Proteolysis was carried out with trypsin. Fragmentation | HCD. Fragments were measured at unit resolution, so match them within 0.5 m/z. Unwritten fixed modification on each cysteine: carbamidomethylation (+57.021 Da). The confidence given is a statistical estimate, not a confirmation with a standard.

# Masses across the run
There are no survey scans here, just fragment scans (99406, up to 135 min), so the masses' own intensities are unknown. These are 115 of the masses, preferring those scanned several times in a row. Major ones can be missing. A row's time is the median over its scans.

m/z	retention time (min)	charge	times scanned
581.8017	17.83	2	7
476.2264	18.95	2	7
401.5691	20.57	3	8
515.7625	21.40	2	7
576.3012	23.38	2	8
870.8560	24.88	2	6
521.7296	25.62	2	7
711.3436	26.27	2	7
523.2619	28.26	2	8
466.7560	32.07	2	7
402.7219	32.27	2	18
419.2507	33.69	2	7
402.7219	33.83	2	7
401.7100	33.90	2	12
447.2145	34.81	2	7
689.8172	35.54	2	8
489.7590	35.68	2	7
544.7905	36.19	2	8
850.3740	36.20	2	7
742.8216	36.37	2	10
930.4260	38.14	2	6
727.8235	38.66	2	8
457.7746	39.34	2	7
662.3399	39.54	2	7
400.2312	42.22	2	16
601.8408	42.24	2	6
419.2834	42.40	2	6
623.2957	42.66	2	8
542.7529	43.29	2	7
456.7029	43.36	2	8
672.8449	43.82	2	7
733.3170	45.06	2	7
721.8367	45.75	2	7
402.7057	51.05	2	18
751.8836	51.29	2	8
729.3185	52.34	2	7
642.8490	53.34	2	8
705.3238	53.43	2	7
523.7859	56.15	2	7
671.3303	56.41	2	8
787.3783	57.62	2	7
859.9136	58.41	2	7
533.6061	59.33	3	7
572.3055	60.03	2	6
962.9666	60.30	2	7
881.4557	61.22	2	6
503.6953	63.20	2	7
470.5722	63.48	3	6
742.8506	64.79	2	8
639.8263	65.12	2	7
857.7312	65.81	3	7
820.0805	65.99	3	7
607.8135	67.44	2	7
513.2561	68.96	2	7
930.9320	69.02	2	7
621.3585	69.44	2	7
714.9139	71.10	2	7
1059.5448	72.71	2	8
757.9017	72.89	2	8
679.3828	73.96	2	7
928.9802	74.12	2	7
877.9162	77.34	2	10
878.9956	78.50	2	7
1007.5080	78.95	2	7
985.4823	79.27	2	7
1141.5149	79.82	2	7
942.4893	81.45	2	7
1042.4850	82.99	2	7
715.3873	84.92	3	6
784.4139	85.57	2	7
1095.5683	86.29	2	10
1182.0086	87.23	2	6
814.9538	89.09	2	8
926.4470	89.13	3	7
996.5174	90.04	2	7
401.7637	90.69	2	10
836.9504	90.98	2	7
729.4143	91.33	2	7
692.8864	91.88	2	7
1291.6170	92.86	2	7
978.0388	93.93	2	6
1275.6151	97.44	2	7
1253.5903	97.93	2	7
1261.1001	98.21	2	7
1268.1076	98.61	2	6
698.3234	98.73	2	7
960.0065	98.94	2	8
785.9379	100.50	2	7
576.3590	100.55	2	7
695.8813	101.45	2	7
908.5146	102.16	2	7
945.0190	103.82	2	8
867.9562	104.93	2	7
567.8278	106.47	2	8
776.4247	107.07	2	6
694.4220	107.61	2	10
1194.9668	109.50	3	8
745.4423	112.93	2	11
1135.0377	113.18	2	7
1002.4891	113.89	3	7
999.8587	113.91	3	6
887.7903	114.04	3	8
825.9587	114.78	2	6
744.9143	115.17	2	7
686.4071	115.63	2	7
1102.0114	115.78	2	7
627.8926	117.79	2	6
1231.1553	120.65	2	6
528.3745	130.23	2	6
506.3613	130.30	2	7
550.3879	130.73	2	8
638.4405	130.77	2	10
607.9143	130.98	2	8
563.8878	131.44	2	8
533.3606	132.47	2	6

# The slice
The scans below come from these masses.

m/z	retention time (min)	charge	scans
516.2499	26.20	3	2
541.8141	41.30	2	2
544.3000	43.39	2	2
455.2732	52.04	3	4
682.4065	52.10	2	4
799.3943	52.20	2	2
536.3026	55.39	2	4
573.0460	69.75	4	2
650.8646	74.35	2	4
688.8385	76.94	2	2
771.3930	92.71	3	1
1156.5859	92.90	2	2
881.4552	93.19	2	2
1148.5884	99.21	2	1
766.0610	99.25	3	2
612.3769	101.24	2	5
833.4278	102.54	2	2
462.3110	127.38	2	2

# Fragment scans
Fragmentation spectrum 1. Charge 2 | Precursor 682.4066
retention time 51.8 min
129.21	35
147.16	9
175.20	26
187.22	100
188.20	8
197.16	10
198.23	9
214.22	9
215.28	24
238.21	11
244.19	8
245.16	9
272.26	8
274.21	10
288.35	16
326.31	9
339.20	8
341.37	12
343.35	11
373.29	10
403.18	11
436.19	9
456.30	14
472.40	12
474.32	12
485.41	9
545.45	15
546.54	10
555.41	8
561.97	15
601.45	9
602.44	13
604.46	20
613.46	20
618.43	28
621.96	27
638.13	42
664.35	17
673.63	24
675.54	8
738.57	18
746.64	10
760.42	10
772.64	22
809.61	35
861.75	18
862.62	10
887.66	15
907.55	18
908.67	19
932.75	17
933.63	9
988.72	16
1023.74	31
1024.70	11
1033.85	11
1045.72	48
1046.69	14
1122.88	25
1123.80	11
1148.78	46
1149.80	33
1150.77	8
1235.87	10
Best candidate: KLVDVAHEVVVR (confident)
Assignments: [(809.61, "y7"), (1023.74, "y9"), (175.20, "y1"), (1122.88, "y10"), (673.63, "p-H2O^2"), (908.67, "y8"), (738.57, "y6"), (561.97, "y10^2"), (456.30, "b4"), (341.37, "b3"), (472.40, "y4"), (1024.70, "y9 13C"), (1123.80, "y10 13C"), (274.21, "y2"), (746.64, "b7-NH3"), (1235.87, "y11"), (373.29, "y3"), (601.45, "y5"), (214.22, "a2"), (555.41, "b5")]

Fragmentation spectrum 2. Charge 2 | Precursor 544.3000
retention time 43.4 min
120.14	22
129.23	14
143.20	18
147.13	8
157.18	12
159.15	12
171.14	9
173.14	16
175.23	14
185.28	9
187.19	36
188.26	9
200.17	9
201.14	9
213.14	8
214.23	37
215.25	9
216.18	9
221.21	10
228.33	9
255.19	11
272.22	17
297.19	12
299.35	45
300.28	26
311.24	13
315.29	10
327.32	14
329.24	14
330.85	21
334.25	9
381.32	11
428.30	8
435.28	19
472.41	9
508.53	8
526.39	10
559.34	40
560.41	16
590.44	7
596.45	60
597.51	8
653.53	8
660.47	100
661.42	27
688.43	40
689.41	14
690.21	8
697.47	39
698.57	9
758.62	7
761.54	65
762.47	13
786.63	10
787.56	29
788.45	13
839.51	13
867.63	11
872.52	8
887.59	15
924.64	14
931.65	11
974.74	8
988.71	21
Best candidate: VGGITPQIM[Oxidation]R (confident)
Assignments: [(660.47, "y5"), (761.54, "y6"), (299.35, "a4"), (214.23, "b3"), (661.42, "y5 13C"), (988.71, "y9"), (330.85, "y5^2"), (435.28, "y3"), (175.23, "y1"), (327.32, "b4"), (129.23, "a2"), (762.47, "y6 13C"), (157.18, "b2"), (931.65, "y8"), (381.32, "y6^2"), (428.30, "b5"), (653.53, "b7")]

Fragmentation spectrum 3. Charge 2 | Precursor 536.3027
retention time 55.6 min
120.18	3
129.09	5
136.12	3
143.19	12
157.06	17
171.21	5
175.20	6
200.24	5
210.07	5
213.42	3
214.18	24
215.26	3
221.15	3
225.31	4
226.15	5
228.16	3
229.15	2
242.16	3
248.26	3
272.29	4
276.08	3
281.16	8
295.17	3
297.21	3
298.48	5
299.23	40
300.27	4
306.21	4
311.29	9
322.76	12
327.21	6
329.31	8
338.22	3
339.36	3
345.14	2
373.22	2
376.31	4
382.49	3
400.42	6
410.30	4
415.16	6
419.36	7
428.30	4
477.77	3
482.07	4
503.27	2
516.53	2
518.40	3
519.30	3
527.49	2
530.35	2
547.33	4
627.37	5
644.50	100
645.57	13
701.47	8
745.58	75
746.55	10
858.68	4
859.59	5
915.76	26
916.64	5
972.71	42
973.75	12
Against scan 2, this peptide measures about 15.99 Da lighter. Recurring here: that scan's b2, b3, b4, b5 and y1. Moved by the same mass, divided by the ion's charge: that scan's y3 to 419.36, y5 to 644.50, y5^2 to 322.76, y6 to 745.58, y8 to 915.76.
Best candidate: VGGITPQIMR (confident)
Assignments: [(644.50, "y5"), (745.58, "y6"), (972.71, "y9"), (299.23, "a4"), (915.76, "y8"), (214.18, "b3"), (157.06, "b2"), (645.57, "y5 13C"), (973.75, "y9 13C"), (322.76, "y5^2"), (746.55, "y6 13C"), (419.36, "y3"), (327.21, "b4"), (175.20, "y1"), (916.64, "y8 13C"), (627.37, "y5-NH3"), (129.09, "a2"), (858.68, "y7"), (428.30, "b5"), (410.30, "b5-H2O"), (306.21, "y2"), (547.33, "y4"), (530.35, "y4-NH3")]

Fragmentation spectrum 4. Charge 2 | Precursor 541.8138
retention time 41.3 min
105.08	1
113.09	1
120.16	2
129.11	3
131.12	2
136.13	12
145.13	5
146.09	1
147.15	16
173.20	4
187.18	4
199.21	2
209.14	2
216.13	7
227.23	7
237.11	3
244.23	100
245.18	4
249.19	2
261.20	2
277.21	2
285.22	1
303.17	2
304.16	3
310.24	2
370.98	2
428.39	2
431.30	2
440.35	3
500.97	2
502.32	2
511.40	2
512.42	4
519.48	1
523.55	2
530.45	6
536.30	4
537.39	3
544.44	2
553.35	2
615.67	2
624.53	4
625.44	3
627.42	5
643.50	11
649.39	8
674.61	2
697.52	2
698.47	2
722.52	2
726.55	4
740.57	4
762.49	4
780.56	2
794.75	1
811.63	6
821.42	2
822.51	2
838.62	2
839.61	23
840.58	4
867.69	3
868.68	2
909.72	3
Best candidate: DGAPAGILQIK (fairly confident)
Assignments: [(244.23, "b3"), (839.61, "y8"), (147.15, "y1"), (216.13, "a3"), (145.13, "a2"), (173.20, "b2"), (840.58, "y8 13C"), (129.11, "y1-H2O")]

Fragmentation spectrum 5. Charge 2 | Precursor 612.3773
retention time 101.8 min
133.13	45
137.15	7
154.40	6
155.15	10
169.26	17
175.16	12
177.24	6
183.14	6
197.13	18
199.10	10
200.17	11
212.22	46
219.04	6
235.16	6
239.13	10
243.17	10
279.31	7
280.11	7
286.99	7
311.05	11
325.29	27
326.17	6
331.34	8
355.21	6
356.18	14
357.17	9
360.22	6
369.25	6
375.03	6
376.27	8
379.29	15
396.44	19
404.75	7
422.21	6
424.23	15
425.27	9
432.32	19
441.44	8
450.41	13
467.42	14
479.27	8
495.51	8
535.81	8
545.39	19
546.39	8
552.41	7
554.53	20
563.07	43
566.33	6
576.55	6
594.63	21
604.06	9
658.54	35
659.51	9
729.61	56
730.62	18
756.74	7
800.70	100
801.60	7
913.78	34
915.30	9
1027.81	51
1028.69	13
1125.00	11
Best candidate: VPNLAALLTVGR (confident)
Assignments: [(800.70, "y8"), (729.61, "y7"), (1027.81, "y10"), (563.07, "y11^2"), (658.54, "y6"), (913.78, "y9"), (432.32, "y4"), (396.44, "a4"), (545.39, "y5"), (730.62, "y7 13C"), (197.13, "b2"), (169.26, "a2"), (424.23, "b4"), (467.42, "a5"), (1028.69, "y10 13C"), (175.16, "y1"), (1125.00, "y11"), (311.05, "b3"), (659.51, "y6 13C"), (495.51, "b5"), (331.34, "y3"), (546.39, "y5 13C"), (801.60, "y8 13C"), (566.33, "b6")]

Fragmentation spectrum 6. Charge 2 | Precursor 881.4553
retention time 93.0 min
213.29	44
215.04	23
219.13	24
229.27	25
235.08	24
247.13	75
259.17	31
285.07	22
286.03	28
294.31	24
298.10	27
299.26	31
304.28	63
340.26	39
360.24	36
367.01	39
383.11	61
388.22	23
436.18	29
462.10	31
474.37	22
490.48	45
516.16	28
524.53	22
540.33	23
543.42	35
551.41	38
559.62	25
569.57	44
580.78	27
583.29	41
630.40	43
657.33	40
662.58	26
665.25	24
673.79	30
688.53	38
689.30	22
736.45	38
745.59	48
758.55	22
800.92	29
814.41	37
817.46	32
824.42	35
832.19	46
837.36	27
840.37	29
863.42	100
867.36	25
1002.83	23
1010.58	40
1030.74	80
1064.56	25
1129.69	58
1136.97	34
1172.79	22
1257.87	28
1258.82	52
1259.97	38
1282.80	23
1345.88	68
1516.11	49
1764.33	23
Best candidate: FVGLSEVNVEEIEAAR (confident)
Assignments: [(1030.74, "y9"), (247.13, "b2"), (1345.88, "y12"), (304.28, "b3"), (1129.69, "y10"), (1258.82, "y11"), (1516.11, "y14"), (688.53, "y6"), (1259.97, "y11 13C"), (817.46, "y7"), (299.26, "y3-H2O"), (673.79, "y12^2"), (516.16, "y9^2"), (229.27, "b2-H2O or y2-NH3"), (559.62, "y5"), (219.13, "a2"), (758.55, "y14^2")]

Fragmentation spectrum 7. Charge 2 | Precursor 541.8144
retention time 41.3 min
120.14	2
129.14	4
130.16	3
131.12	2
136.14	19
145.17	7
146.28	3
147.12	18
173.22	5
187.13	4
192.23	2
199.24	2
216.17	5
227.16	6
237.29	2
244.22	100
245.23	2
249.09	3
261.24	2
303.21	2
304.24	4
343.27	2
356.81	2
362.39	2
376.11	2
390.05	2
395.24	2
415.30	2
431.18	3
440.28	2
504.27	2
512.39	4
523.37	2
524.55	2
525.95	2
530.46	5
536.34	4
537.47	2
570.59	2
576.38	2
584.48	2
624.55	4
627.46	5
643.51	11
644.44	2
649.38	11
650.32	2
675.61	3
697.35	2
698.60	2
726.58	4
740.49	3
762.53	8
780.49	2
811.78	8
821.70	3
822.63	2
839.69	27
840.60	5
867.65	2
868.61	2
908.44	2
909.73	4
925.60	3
The same precursor as scan 4 and at about the same time. Recurring here: that scan's b2, b3, y1 and y8.
Best candidate: DGAPAGILQIK (tentative)
Assignments: [(244.22, "b3"), (839.69, "y8"), (147.12, "y1"), (145.17, "a2"), (216.17, "a3"), (173.22, "b2"), (840.60, "y8 13C"), (129.14, "y1-H2O")]

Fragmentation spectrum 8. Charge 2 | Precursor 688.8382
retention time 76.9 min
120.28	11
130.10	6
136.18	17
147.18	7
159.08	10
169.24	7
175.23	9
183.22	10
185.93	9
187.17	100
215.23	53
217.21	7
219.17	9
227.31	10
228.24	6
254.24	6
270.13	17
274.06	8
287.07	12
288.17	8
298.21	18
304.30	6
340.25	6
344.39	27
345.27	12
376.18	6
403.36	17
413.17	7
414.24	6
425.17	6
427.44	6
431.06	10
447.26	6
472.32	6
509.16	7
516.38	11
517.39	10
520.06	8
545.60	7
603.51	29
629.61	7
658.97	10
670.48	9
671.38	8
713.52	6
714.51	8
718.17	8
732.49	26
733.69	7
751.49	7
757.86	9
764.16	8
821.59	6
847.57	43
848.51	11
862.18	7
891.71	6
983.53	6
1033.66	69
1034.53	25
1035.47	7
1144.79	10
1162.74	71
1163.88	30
Best candidate: TLEWDESIVER (confident)
Assignments: [(187.17, "a2"), (1162.74, "y9"), (1033.66, "y8"), (215.23, "b2"), (847.57, "y7"), (1163.88, "y9 13C"), (603.51, "y5"), (344.39, "b3"), (732.49, "y6"), (1034.53, "y8 13C"), (403.36, "y3"), (516.38, "y4"), (848.51, "y7 13C"), (175.23, "y1"), (714.51, "y6-H2O"), (733.69, "y6 13C"), (304.30, "y2")]

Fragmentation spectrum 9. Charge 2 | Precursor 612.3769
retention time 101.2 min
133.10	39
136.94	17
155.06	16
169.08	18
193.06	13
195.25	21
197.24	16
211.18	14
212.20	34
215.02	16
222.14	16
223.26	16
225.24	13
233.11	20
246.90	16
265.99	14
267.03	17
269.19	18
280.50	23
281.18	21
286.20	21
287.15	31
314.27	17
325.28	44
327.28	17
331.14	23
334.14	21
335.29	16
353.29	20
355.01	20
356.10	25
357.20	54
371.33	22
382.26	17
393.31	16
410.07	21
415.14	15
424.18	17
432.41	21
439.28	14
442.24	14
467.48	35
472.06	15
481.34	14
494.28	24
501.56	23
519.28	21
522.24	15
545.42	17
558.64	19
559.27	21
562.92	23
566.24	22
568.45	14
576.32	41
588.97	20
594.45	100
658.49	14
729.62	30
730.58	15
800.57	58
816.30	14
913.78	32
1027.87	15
Same precursor as scan 5. Recurring here: scan 5's y4, y5, y6, y7, y8, y9, y10 and y11^2.
Best candidate: VPNLAALLTVGR (confident)
Assignments: [(800.57, "y8"), (913.78, "y9"), (729.62, "y7"), (331.14, "y3"), (562.92, "y11^2"), (566.24, "b6"), (432.41, "y4"), (169.08, "a2"), (424.18, "b4"), (545.42, "y5"), (314.27, "y3-NH3"), (197.24, "b2"), (730.58, "y7 13C"), (1027.87, "y10"), (658.49, "y6")]

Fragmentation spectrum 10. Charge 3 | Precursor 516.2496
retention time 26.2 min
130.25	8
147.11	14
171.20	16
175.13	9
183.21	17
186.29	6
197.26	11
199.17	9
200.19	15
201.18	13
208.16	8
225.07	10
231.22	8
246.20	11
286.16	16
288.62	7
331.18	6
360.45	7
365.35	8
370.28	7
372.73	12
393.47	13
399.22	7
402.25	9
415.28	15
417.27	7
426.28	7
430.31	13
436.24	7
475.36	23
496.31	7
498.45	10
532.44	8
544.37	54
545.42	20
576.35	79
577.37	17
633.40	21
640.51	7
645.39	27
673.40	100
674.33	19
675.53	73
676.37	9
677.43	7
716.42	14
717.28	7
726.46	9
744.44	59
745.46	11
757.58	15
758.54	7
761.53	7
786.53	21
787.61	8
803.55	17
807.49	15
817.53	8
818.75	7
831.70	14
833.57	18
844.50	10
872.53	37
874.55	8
Best candidate: REEEEAQVTDNVK (confident)
Assignments: [(673.40, "b5"), (576.35, "y5"), (675.53, "y6"), (744.44, "b6"), (544.37, "b4"), (872.53, "b7"), (645.39, "a5"), (475.36, "y4"), (786.53, "y7-NH3"), (545.42, "b4 13C"), (674.33, "b5 13C"), (577.37, "y5 13C"), (803.55, "y7"), (415.28, "b3"), (147.11, "y1"), (393.47, "y7-H2O^2"), (372.73, "b6^2"), (246.20, "y2"), (745.46, "b6 13C"), (402.25, "y7^2"), (726.46, "b6-H2O"), (676.37, "y6 13C"), (130.25, "y1-NH3"), (787.61, "y7-NH3 13C"), (208.16, "b3^2"), (874.55, "y8"), (360.45, "y3")]

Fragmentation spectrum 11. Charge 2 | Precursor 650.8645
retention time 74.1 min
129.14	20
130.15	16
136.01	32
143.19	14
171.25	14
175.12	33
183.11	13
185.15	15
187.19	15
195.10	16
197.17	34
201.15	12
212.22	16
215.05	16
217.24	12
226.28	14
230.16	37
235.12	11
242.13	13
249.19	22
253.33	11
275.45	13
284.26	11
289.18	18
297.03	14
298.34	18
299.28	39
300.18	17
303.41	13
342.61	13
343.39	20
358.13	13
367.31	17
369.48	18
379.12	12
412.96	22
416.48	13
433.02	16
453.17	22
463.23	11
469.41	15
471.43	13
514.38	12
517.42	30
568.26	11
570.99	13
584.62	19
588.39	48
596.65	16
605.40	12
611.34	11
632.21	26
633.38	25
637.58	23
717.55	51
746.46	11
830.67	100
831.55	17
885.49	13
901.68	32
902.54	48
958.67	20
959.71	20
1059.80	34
Best candidate: AGLTQLEATLQR (confident)
Assignments: [(830.67, "y7"), (717.55, "y6"), (588.39, "y5"), (1059.80, "y9"), (175.12, "y1"), (517.42, "y4"), (343.39, "b4"), (958.67, "y8"), (129.14, "b2"), (584.62, "b6"), (831.55, "y7 13C"), (885.49, "b9"), (303.41, "y2"), (242.13, "b3"), (416.48, "y3"), (471.43, "b5")]

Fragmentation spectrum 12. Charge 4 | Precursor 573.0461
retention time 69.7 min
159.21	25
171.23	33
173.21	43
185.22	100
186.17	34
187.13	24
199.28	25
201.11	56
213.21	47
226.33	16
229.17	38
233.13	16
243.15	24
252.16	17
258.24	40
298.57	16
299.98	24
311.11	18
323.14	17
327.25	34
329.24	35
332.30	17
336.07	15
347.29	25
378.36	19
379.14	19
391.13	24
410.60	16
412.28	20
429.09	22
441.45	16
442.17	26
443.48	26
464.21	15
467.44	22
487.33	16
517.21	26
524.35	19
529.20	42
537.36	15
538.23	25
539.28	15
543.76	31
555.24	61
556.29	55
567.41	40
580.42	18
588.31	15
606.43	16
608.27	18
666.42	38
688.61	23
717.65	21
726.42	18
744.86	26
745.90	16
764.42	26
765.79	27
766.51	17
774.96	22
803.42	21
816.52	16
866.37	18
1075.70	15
Best candidate: LVSLGLGTPTFEAEAHGPAHER (leaning)
Assignments: [(185.22, "a2"), (213.21, "b2"), (666.42, "y6"), (543.76, "b11^2"), (517.21, "y14^3"), (774.96, "y14^2"), (803.42, "y7"), (608.27, "b12^2"), (726.42, "y13^2 or y21^3")]

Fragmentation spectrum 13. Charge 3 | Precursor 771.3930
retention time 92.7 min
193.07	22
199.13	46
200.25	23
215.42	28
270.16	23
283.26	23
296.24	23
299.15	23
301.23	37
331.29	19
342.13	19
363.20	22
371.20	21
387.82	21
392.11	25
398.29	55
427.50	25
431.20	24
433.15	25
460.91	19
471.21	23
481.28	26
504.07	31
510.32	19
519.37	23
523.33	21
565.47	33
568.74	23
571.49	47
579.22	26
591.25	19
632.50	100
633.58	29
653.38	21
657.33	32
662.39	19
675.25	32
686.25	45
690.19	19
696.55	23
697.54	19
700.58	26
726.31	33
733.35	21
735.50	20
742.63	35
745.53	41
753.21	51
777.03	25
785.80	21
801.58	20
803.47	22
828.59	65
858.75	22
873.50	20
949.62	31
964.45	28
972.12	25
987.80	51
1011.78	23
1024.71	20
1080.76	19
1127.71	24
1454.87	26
Best candidate: VEGM[Oxidation]APVQPGDQVELLIDQTR selected as M+1 (fairly confident)
Assignments: [(632.50, "y5"), (828.59, "b8"), (987.80, "y8"), (745.53, "y6"), (742.63, "y13^2"), (633.58, "y5 13C"), (700.58, "b7"), (433.15, "b4"), (519.37, "y4"), (858.75, "y7")]

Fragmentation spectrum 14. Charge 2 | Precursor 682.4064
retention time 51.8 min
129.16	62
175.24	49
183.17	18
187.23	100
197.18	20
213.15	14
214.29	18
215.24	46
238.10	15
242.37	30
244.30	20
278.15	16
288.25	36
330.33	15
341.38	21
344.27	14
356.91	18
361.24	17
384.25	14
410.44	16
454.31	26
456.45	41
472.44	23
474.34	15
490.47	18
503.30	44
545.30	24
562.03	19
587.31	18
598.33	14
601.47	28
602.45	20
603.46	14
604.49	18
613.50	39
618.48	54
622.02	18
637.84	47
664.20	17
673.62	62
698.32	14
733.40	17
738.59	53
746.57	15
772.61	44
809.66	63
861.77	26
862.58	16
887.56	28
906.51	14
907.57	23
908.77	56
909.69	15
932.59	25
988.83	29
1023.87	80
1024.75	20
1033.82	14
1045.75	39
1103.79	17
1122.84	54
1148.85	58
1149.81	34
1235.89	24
The same precursor as scan 1 and at about the same time. Recurring here: scan 1's y5, y6, y7, y8, y9, y10, y10^2 and y11.
Best candidate: KLVDVAHEVVVR (confident)
Assignments: [(1023.87, "y9"), (809.66, "y7"), (673.62, "p-H2O^2"), (908.77, "y8"), (618.48, "y11^2"), (1122.84, "y10"), (738.59, "y6"), (175.24, "y1"), (456.45, "b4"), (242.37, "b2"), (601.47, "y5"), (1235.89, "y11"), (472.44, "y4"), (341.38, "b3"), (1024.75, "y9 13C"), (562.03, "y10^2"), (214.29, "a2"), (909.69, "y8 13C"), (746.57, "b7-NH3")]

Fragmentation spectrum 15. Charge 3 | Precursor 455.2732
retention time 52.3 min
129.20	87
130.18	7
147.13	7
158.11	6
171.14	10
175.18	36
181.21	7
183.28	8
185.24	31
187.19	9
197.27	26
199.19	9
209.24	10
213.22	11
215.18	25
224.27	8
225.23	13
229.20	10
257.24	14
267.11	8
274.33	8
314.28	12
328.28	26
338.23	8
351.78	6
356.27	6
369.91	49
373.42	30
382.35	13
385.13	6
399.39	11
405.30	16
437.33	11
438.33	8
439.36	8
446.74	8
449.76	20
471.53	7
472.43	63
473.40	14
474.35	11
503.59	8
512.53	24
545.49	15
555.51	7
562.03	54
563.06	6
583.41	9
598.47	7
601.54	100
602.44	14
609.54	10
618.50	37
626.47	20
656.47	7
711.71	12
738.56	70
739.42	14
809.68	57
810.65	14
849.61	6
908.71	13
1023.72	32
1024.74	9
Same neutral mass as scan 14, at another charge and at about the same time. Shared peaks include that scan's y4, y5, y6, y7, y8, y9, y10^2 and y11^2.
Best candidate: KLVDVAHEVVVR (confident)
Assignments: [(601.54, "y5"), (738.56, "y6"), (472.43, "y4"), (809.68, "y7"), (562.03, "y10^2"), (369.91, "y6^2"), (618.50, "y11^2"), (175.18, "y1"), (1023.72, "y9"), (373.42, "y3"), (512.53, "y9^2"), (449.76, "p-H2O^3"), (626.47, "b6"), (405.30, "y7^2"), (739.42, "y6 13C"), (602.44, "y5 13C"), (810.65, "y7 13C"), (473.40, "y4 13C"), (382.35, "b7^2"), (908.71, "y8"), (225.23, "b2-NH3"), (1024.74, "y9 13C"), (274.33, "y2"), (224.27, "b2-H2O"), (503.59, "y9-H2O^2"), (555.51, "b5"), (356.27, "y3-NH3")]

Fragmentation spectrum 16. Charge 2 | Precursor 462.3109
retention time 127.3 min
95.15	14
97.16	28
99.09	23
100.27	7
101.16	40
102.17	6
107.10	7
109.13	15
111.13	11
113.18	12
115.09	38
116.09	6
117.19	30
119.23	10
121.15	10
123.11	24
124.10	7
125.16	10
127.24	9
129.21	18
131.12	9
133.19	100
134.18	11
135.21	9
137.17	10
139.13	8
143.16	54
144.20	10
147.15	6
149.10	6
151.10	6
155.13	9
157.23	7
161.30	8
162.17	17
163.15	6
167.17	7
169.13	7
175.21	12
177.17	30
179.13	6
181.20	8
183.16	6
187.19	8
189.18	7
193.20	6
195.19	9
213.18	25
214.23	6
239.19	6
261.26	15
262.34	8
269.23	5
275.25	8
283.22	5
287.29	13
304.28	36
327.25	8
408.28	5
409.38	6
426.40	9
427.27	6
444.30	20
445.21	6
Best candidate: VIPVAIRR (doubtful)
Assignments: [(213.18, "b2"), (444.30, "y3"), (175.21, "y1"), (195.19, "b2-H2O"), (426.40, "y3-H2O"), (409.38, "b4"), (445.21, "y3 13C")]

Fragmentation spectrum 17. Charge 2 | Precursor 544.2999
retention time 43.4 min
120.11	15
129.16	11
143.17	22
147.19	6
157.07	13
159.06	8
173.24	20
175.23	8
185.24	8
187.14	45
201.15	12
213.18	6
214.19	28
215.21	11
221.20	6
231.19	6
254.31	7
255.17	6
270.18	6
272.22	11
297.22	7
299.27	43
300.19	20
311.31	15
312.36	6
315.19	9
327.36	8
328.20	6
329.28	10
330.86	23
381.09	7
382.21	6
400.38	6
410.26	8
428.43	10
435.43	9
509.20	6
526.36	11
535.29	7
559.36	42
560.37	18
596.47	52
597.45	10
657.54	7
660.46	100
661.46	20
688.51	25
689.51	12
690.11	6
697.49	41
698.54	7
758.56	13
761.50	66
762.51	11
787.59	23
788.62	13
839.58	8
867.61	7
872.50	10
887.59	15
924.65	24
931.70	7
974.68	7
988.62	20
Same precursor as scan 2 and at about the same time. Shared peaks include scan 2's b5, y1, y3, y5, y5^2, y6, y8 and y9.
Best candidate: VGGITPQIM[Oxidation]R (confident)
Assignments: [(660.46, "y5"), (761.50, "y6"), (299.27, "a4"), (214.19, "b3"), (330.86, "y5^2"), (988.62, "y9"), (661.46, "y5 13C"), (762.51, "y6 13C"), (129.16, "a2"), (428.43, "b5"), (435.43, "y3"), (327.36, "b4"), (175.23, "y1"), (410.26, "b5-H2O"), (931.70, "y8"), (535.29, "p-H2O^2"), (400.38, "a5")]

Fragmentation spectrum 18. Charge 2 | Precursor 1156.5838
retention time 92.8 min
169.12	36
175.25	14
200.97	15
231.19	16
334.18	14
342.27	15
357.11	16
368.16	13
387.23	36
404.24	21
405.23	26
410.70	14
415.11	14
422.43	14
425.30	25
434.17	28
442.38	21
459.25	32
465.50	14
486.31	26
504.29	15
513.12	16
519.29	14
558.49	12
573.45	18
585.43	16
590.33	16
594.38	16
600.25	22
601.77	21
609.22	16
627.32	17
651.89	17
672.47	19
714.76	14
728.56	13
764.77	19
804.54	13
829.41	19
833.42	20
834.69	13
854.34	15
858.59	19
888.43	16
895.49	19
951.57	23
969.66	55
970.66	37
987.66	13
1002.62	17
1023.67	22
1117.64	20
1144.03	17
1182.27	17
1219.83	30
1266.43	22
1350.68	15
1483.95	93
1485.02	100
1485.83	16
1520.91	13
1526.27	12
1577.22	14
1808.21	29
Best candidate: VEGM[Oxidation]APVQPGDQVELLIDQTR selected as M+1 (leaning)
Assignments: [(1485.02, "y13 13C"), (1483.95, "y13"), (969.66, "y8-H2O"), (970.66, "y8-H2O 13C"), (387.23, "y3-NH3"), (1808.21, "y16"), (486.31, "b5-H2O"), (405.23, "a4"), (404.24, "y3"), (858.59, "y7"), (672.47, "a7"), (573.45, "a6"), (504.29, "b5"), (519.29, "y4"), (175.25, "y1"), (987.66, "y8"), (728.56, "y6-NH3")]

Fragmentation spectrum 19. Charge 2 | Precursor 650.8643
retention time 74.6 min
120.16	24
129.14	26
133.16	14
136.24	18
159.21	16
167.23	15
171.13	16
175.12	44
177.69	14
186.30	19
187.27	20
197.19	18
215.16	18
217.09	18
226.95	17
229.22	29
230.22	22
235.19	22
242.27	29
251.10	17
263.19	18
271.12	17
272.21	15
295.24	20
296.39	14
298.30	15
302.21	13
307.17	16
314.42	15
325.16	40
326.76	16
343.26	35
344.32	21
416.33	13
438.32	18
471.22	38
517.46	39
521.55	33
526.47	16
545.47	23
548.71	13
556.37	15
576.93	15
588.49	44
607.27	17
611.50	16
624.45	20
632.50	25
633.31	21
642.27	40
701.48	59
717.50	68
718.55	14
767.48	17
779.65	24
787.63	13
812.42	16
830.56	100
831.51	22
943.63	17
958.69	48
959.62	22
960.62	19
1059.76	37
Same precursor as scan 11. The peaks in common include scan 11's y1, y3, y4, y5, y6, y7, y8 and y9.
Best candidate: AGLTQLEATLQR (confident)
Assignments: [(830.56, "y7"), (717.50, "y6"), (958.69, "y8"), (175.12, "y1"), (588.49, "y5"), (642.27, "p-H2O^2"), (517.46, "y4"), (471.22, "b5"), (1059.76, "y9"), (343.26, "b4"), (242.27, "b3"), (129.14, "b2"), (831.51, "y7 13C"), (959.62, "y8 13C"), (767.48, "b8-NH3"), (718.55, "y6 13C"), (416.33, "y3")]

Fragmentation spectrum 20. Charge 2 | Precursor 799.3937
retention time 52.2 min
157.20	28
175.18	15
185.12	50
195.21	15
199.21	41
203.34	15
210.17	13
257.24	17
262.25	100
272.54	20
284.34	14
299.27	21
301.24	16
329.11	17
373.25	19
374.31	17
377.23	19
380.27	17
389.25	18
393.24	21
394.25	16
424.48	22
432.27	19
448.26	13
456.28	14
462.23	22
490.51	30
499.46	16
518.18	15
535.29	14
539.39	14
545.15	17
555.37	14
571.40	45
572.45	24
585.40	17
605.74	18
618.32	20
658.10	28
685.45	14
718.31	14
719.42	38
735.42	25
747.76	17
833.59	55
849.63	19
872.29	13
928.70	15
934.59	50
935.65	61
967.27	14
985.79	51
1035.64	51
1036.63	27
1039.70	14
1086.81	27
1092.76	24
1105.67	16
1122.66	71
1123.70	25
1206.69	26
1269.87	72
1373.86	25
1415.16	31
Best candidate: LAGSFSTTNTQLDSR (confident)
Assignments: [(262.25, "y2"), (1269.87, "y11"), (1122.66, "y10"), (833.59, "y7"), (1035.64, "y9"), (934.59, "y8"), (185.12, "b2"), (719.42, "y6"), (490.51, "y4"), (157.20, "a2 or y1-H2O"), (1036.63, "y9 13C"), (1123.70, "y10 13C"), (618.32, "y5"), (377.23, "y3"), (329.11, "b4"), (301.24, "a4"), (1105.67, "y10-NH3"), (175.18, "y1"), (535.29, "a6"), (448.26, "a5")]

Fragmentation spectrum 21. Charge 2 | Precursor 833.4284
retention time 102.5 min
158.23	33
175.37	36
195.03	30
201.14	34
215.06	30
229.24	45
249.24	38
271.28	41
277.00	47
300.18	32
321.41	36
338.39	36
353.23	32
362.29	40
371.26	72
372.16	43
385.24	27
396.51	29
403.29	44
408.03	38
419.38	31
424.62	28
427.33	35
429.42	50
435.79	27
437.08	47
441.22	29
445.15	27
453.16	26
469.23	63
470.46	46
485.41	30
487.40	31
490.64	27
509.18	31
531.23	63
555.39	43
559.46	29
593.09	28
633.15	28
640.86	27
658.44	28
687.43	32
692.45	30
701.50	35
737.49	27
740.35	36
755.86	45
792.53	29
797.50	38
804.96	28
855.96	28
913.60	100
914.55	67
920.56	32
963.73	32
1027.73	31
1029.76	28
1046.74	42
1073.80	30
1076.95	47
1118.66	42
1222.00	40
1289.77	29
Best candidate: FEILSYPDVDAALGR (fairly confident)
Assignments: [(913.60, "y9"), (914.55, "y9 13C"), (277.00, "b2"), (362.29, "a3"), (249.24, "a2"), (175.37, "y1"), (701.50, "y7"), (487.40, "y5"), (215.06, "y2-NH3"), (485.41, "b4-H2O")]

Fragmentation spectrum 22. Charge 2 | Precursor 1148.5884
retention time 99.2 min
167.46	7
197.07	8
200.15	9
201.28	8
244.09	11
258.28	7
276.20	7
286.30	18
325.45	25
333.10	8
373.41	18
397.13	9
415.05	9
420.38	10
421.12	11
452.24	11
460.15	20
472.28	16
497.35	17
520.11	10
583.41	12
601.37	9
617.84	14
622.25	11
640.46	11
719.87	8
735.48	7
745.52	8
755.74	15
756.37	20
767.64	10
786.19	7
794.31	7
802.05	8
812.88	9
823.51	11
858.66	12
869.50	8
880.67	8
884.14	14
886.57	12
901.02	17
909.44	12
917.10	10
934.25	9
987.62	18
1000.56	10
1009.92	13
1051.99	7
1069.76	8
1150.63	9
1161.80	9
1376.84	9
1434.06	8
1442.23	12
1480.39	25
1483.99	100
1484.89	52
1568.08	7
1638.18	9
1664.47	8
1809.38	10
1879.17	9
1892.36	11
Best candidate: VEGMAPVQPGDQVELLIDQTR selected as M+1 (leaning)
Assignments: [(1483.99, "y13"), (1484.89, "y13 13C"), (286.30, "b3"), (987.62, "y8"), (858.66, "y7"), (909.44, "b9"), (1879.17, "y17"), (745.52, "y6"), (1069.76, "y9-NH3"), (794.31, "b8-H2O"), (276.20, "y2")]

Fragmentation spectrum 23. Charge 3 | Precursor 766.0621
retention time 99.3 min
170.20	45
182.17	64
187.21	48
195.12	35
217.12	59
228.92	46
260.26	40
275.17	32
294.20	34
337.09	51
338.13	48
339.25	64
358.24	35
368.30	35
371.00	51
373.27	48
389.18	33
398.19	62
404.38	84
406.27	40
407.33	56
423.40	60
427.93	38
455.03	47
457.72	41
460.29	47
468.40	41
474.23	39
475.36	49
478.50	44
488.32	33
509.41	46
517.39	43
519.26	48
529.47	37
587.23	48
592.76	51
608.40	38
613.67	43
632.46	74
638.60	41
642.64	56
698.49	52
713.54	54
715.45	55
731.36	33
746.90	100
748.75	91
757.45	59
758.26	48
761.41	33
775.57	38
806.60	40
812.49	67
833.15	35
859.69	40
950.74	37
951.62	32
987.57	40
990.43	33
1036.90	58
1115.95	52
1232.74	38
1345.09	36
Best candidate: VEGMAPVQPGDQVELLIDQTR selected as M+1 (fairly confident)
Assignments: [(404.38, "y3"), (632.46, "y5"), (812.49, "b8"), (519.26, "y4"), (806.60, "y14^2"), (987.57, "y8"), (488.32, "b5")]

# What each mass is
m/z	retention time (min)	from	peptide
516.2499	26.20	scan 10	REEEEAQVTDNVK
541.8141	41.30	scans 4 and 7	DGAPAGILQIK
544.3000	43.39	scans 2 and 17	VGGITPQIM[Oxidation]R
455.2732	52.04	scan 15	KLVDVAHEVVVR
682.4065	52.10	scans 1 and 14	KLVDVAHEVVVR
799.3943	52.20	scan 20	LAGSFSTTNTQLDSR
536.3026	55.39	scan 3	VGGITPQIMR
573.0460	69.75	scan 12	LVSLGLGTPTFEAEAHGPAHER (uncertain)
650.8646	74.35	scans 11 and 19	AGLTQLEATLQR
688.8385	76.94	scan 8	TLEWDESIVER
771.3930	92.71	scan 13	VEGM[Oxidation]APVQPGDQVELLIDQTR selected as M+1
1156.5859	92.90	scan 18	VEGM[Oxidation]APVQPGDQVELLIDQTR selected as M+1 (uncertain)
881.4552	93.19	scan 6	FVGLSEVNVEEIEAAR
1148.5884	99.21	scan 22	VEGMAPVQPGDQVELLIDQTR selected as M+1 (uncertain)
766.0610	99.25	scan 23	VEGMAPVQPGDQVELLIDQTR selected as M+1
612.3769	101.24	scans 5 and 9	VPNLAALLTVGR
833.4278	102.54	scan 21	FEILSYPDVDAALGR
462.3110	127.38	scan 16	VIPVAIRR (only a guess)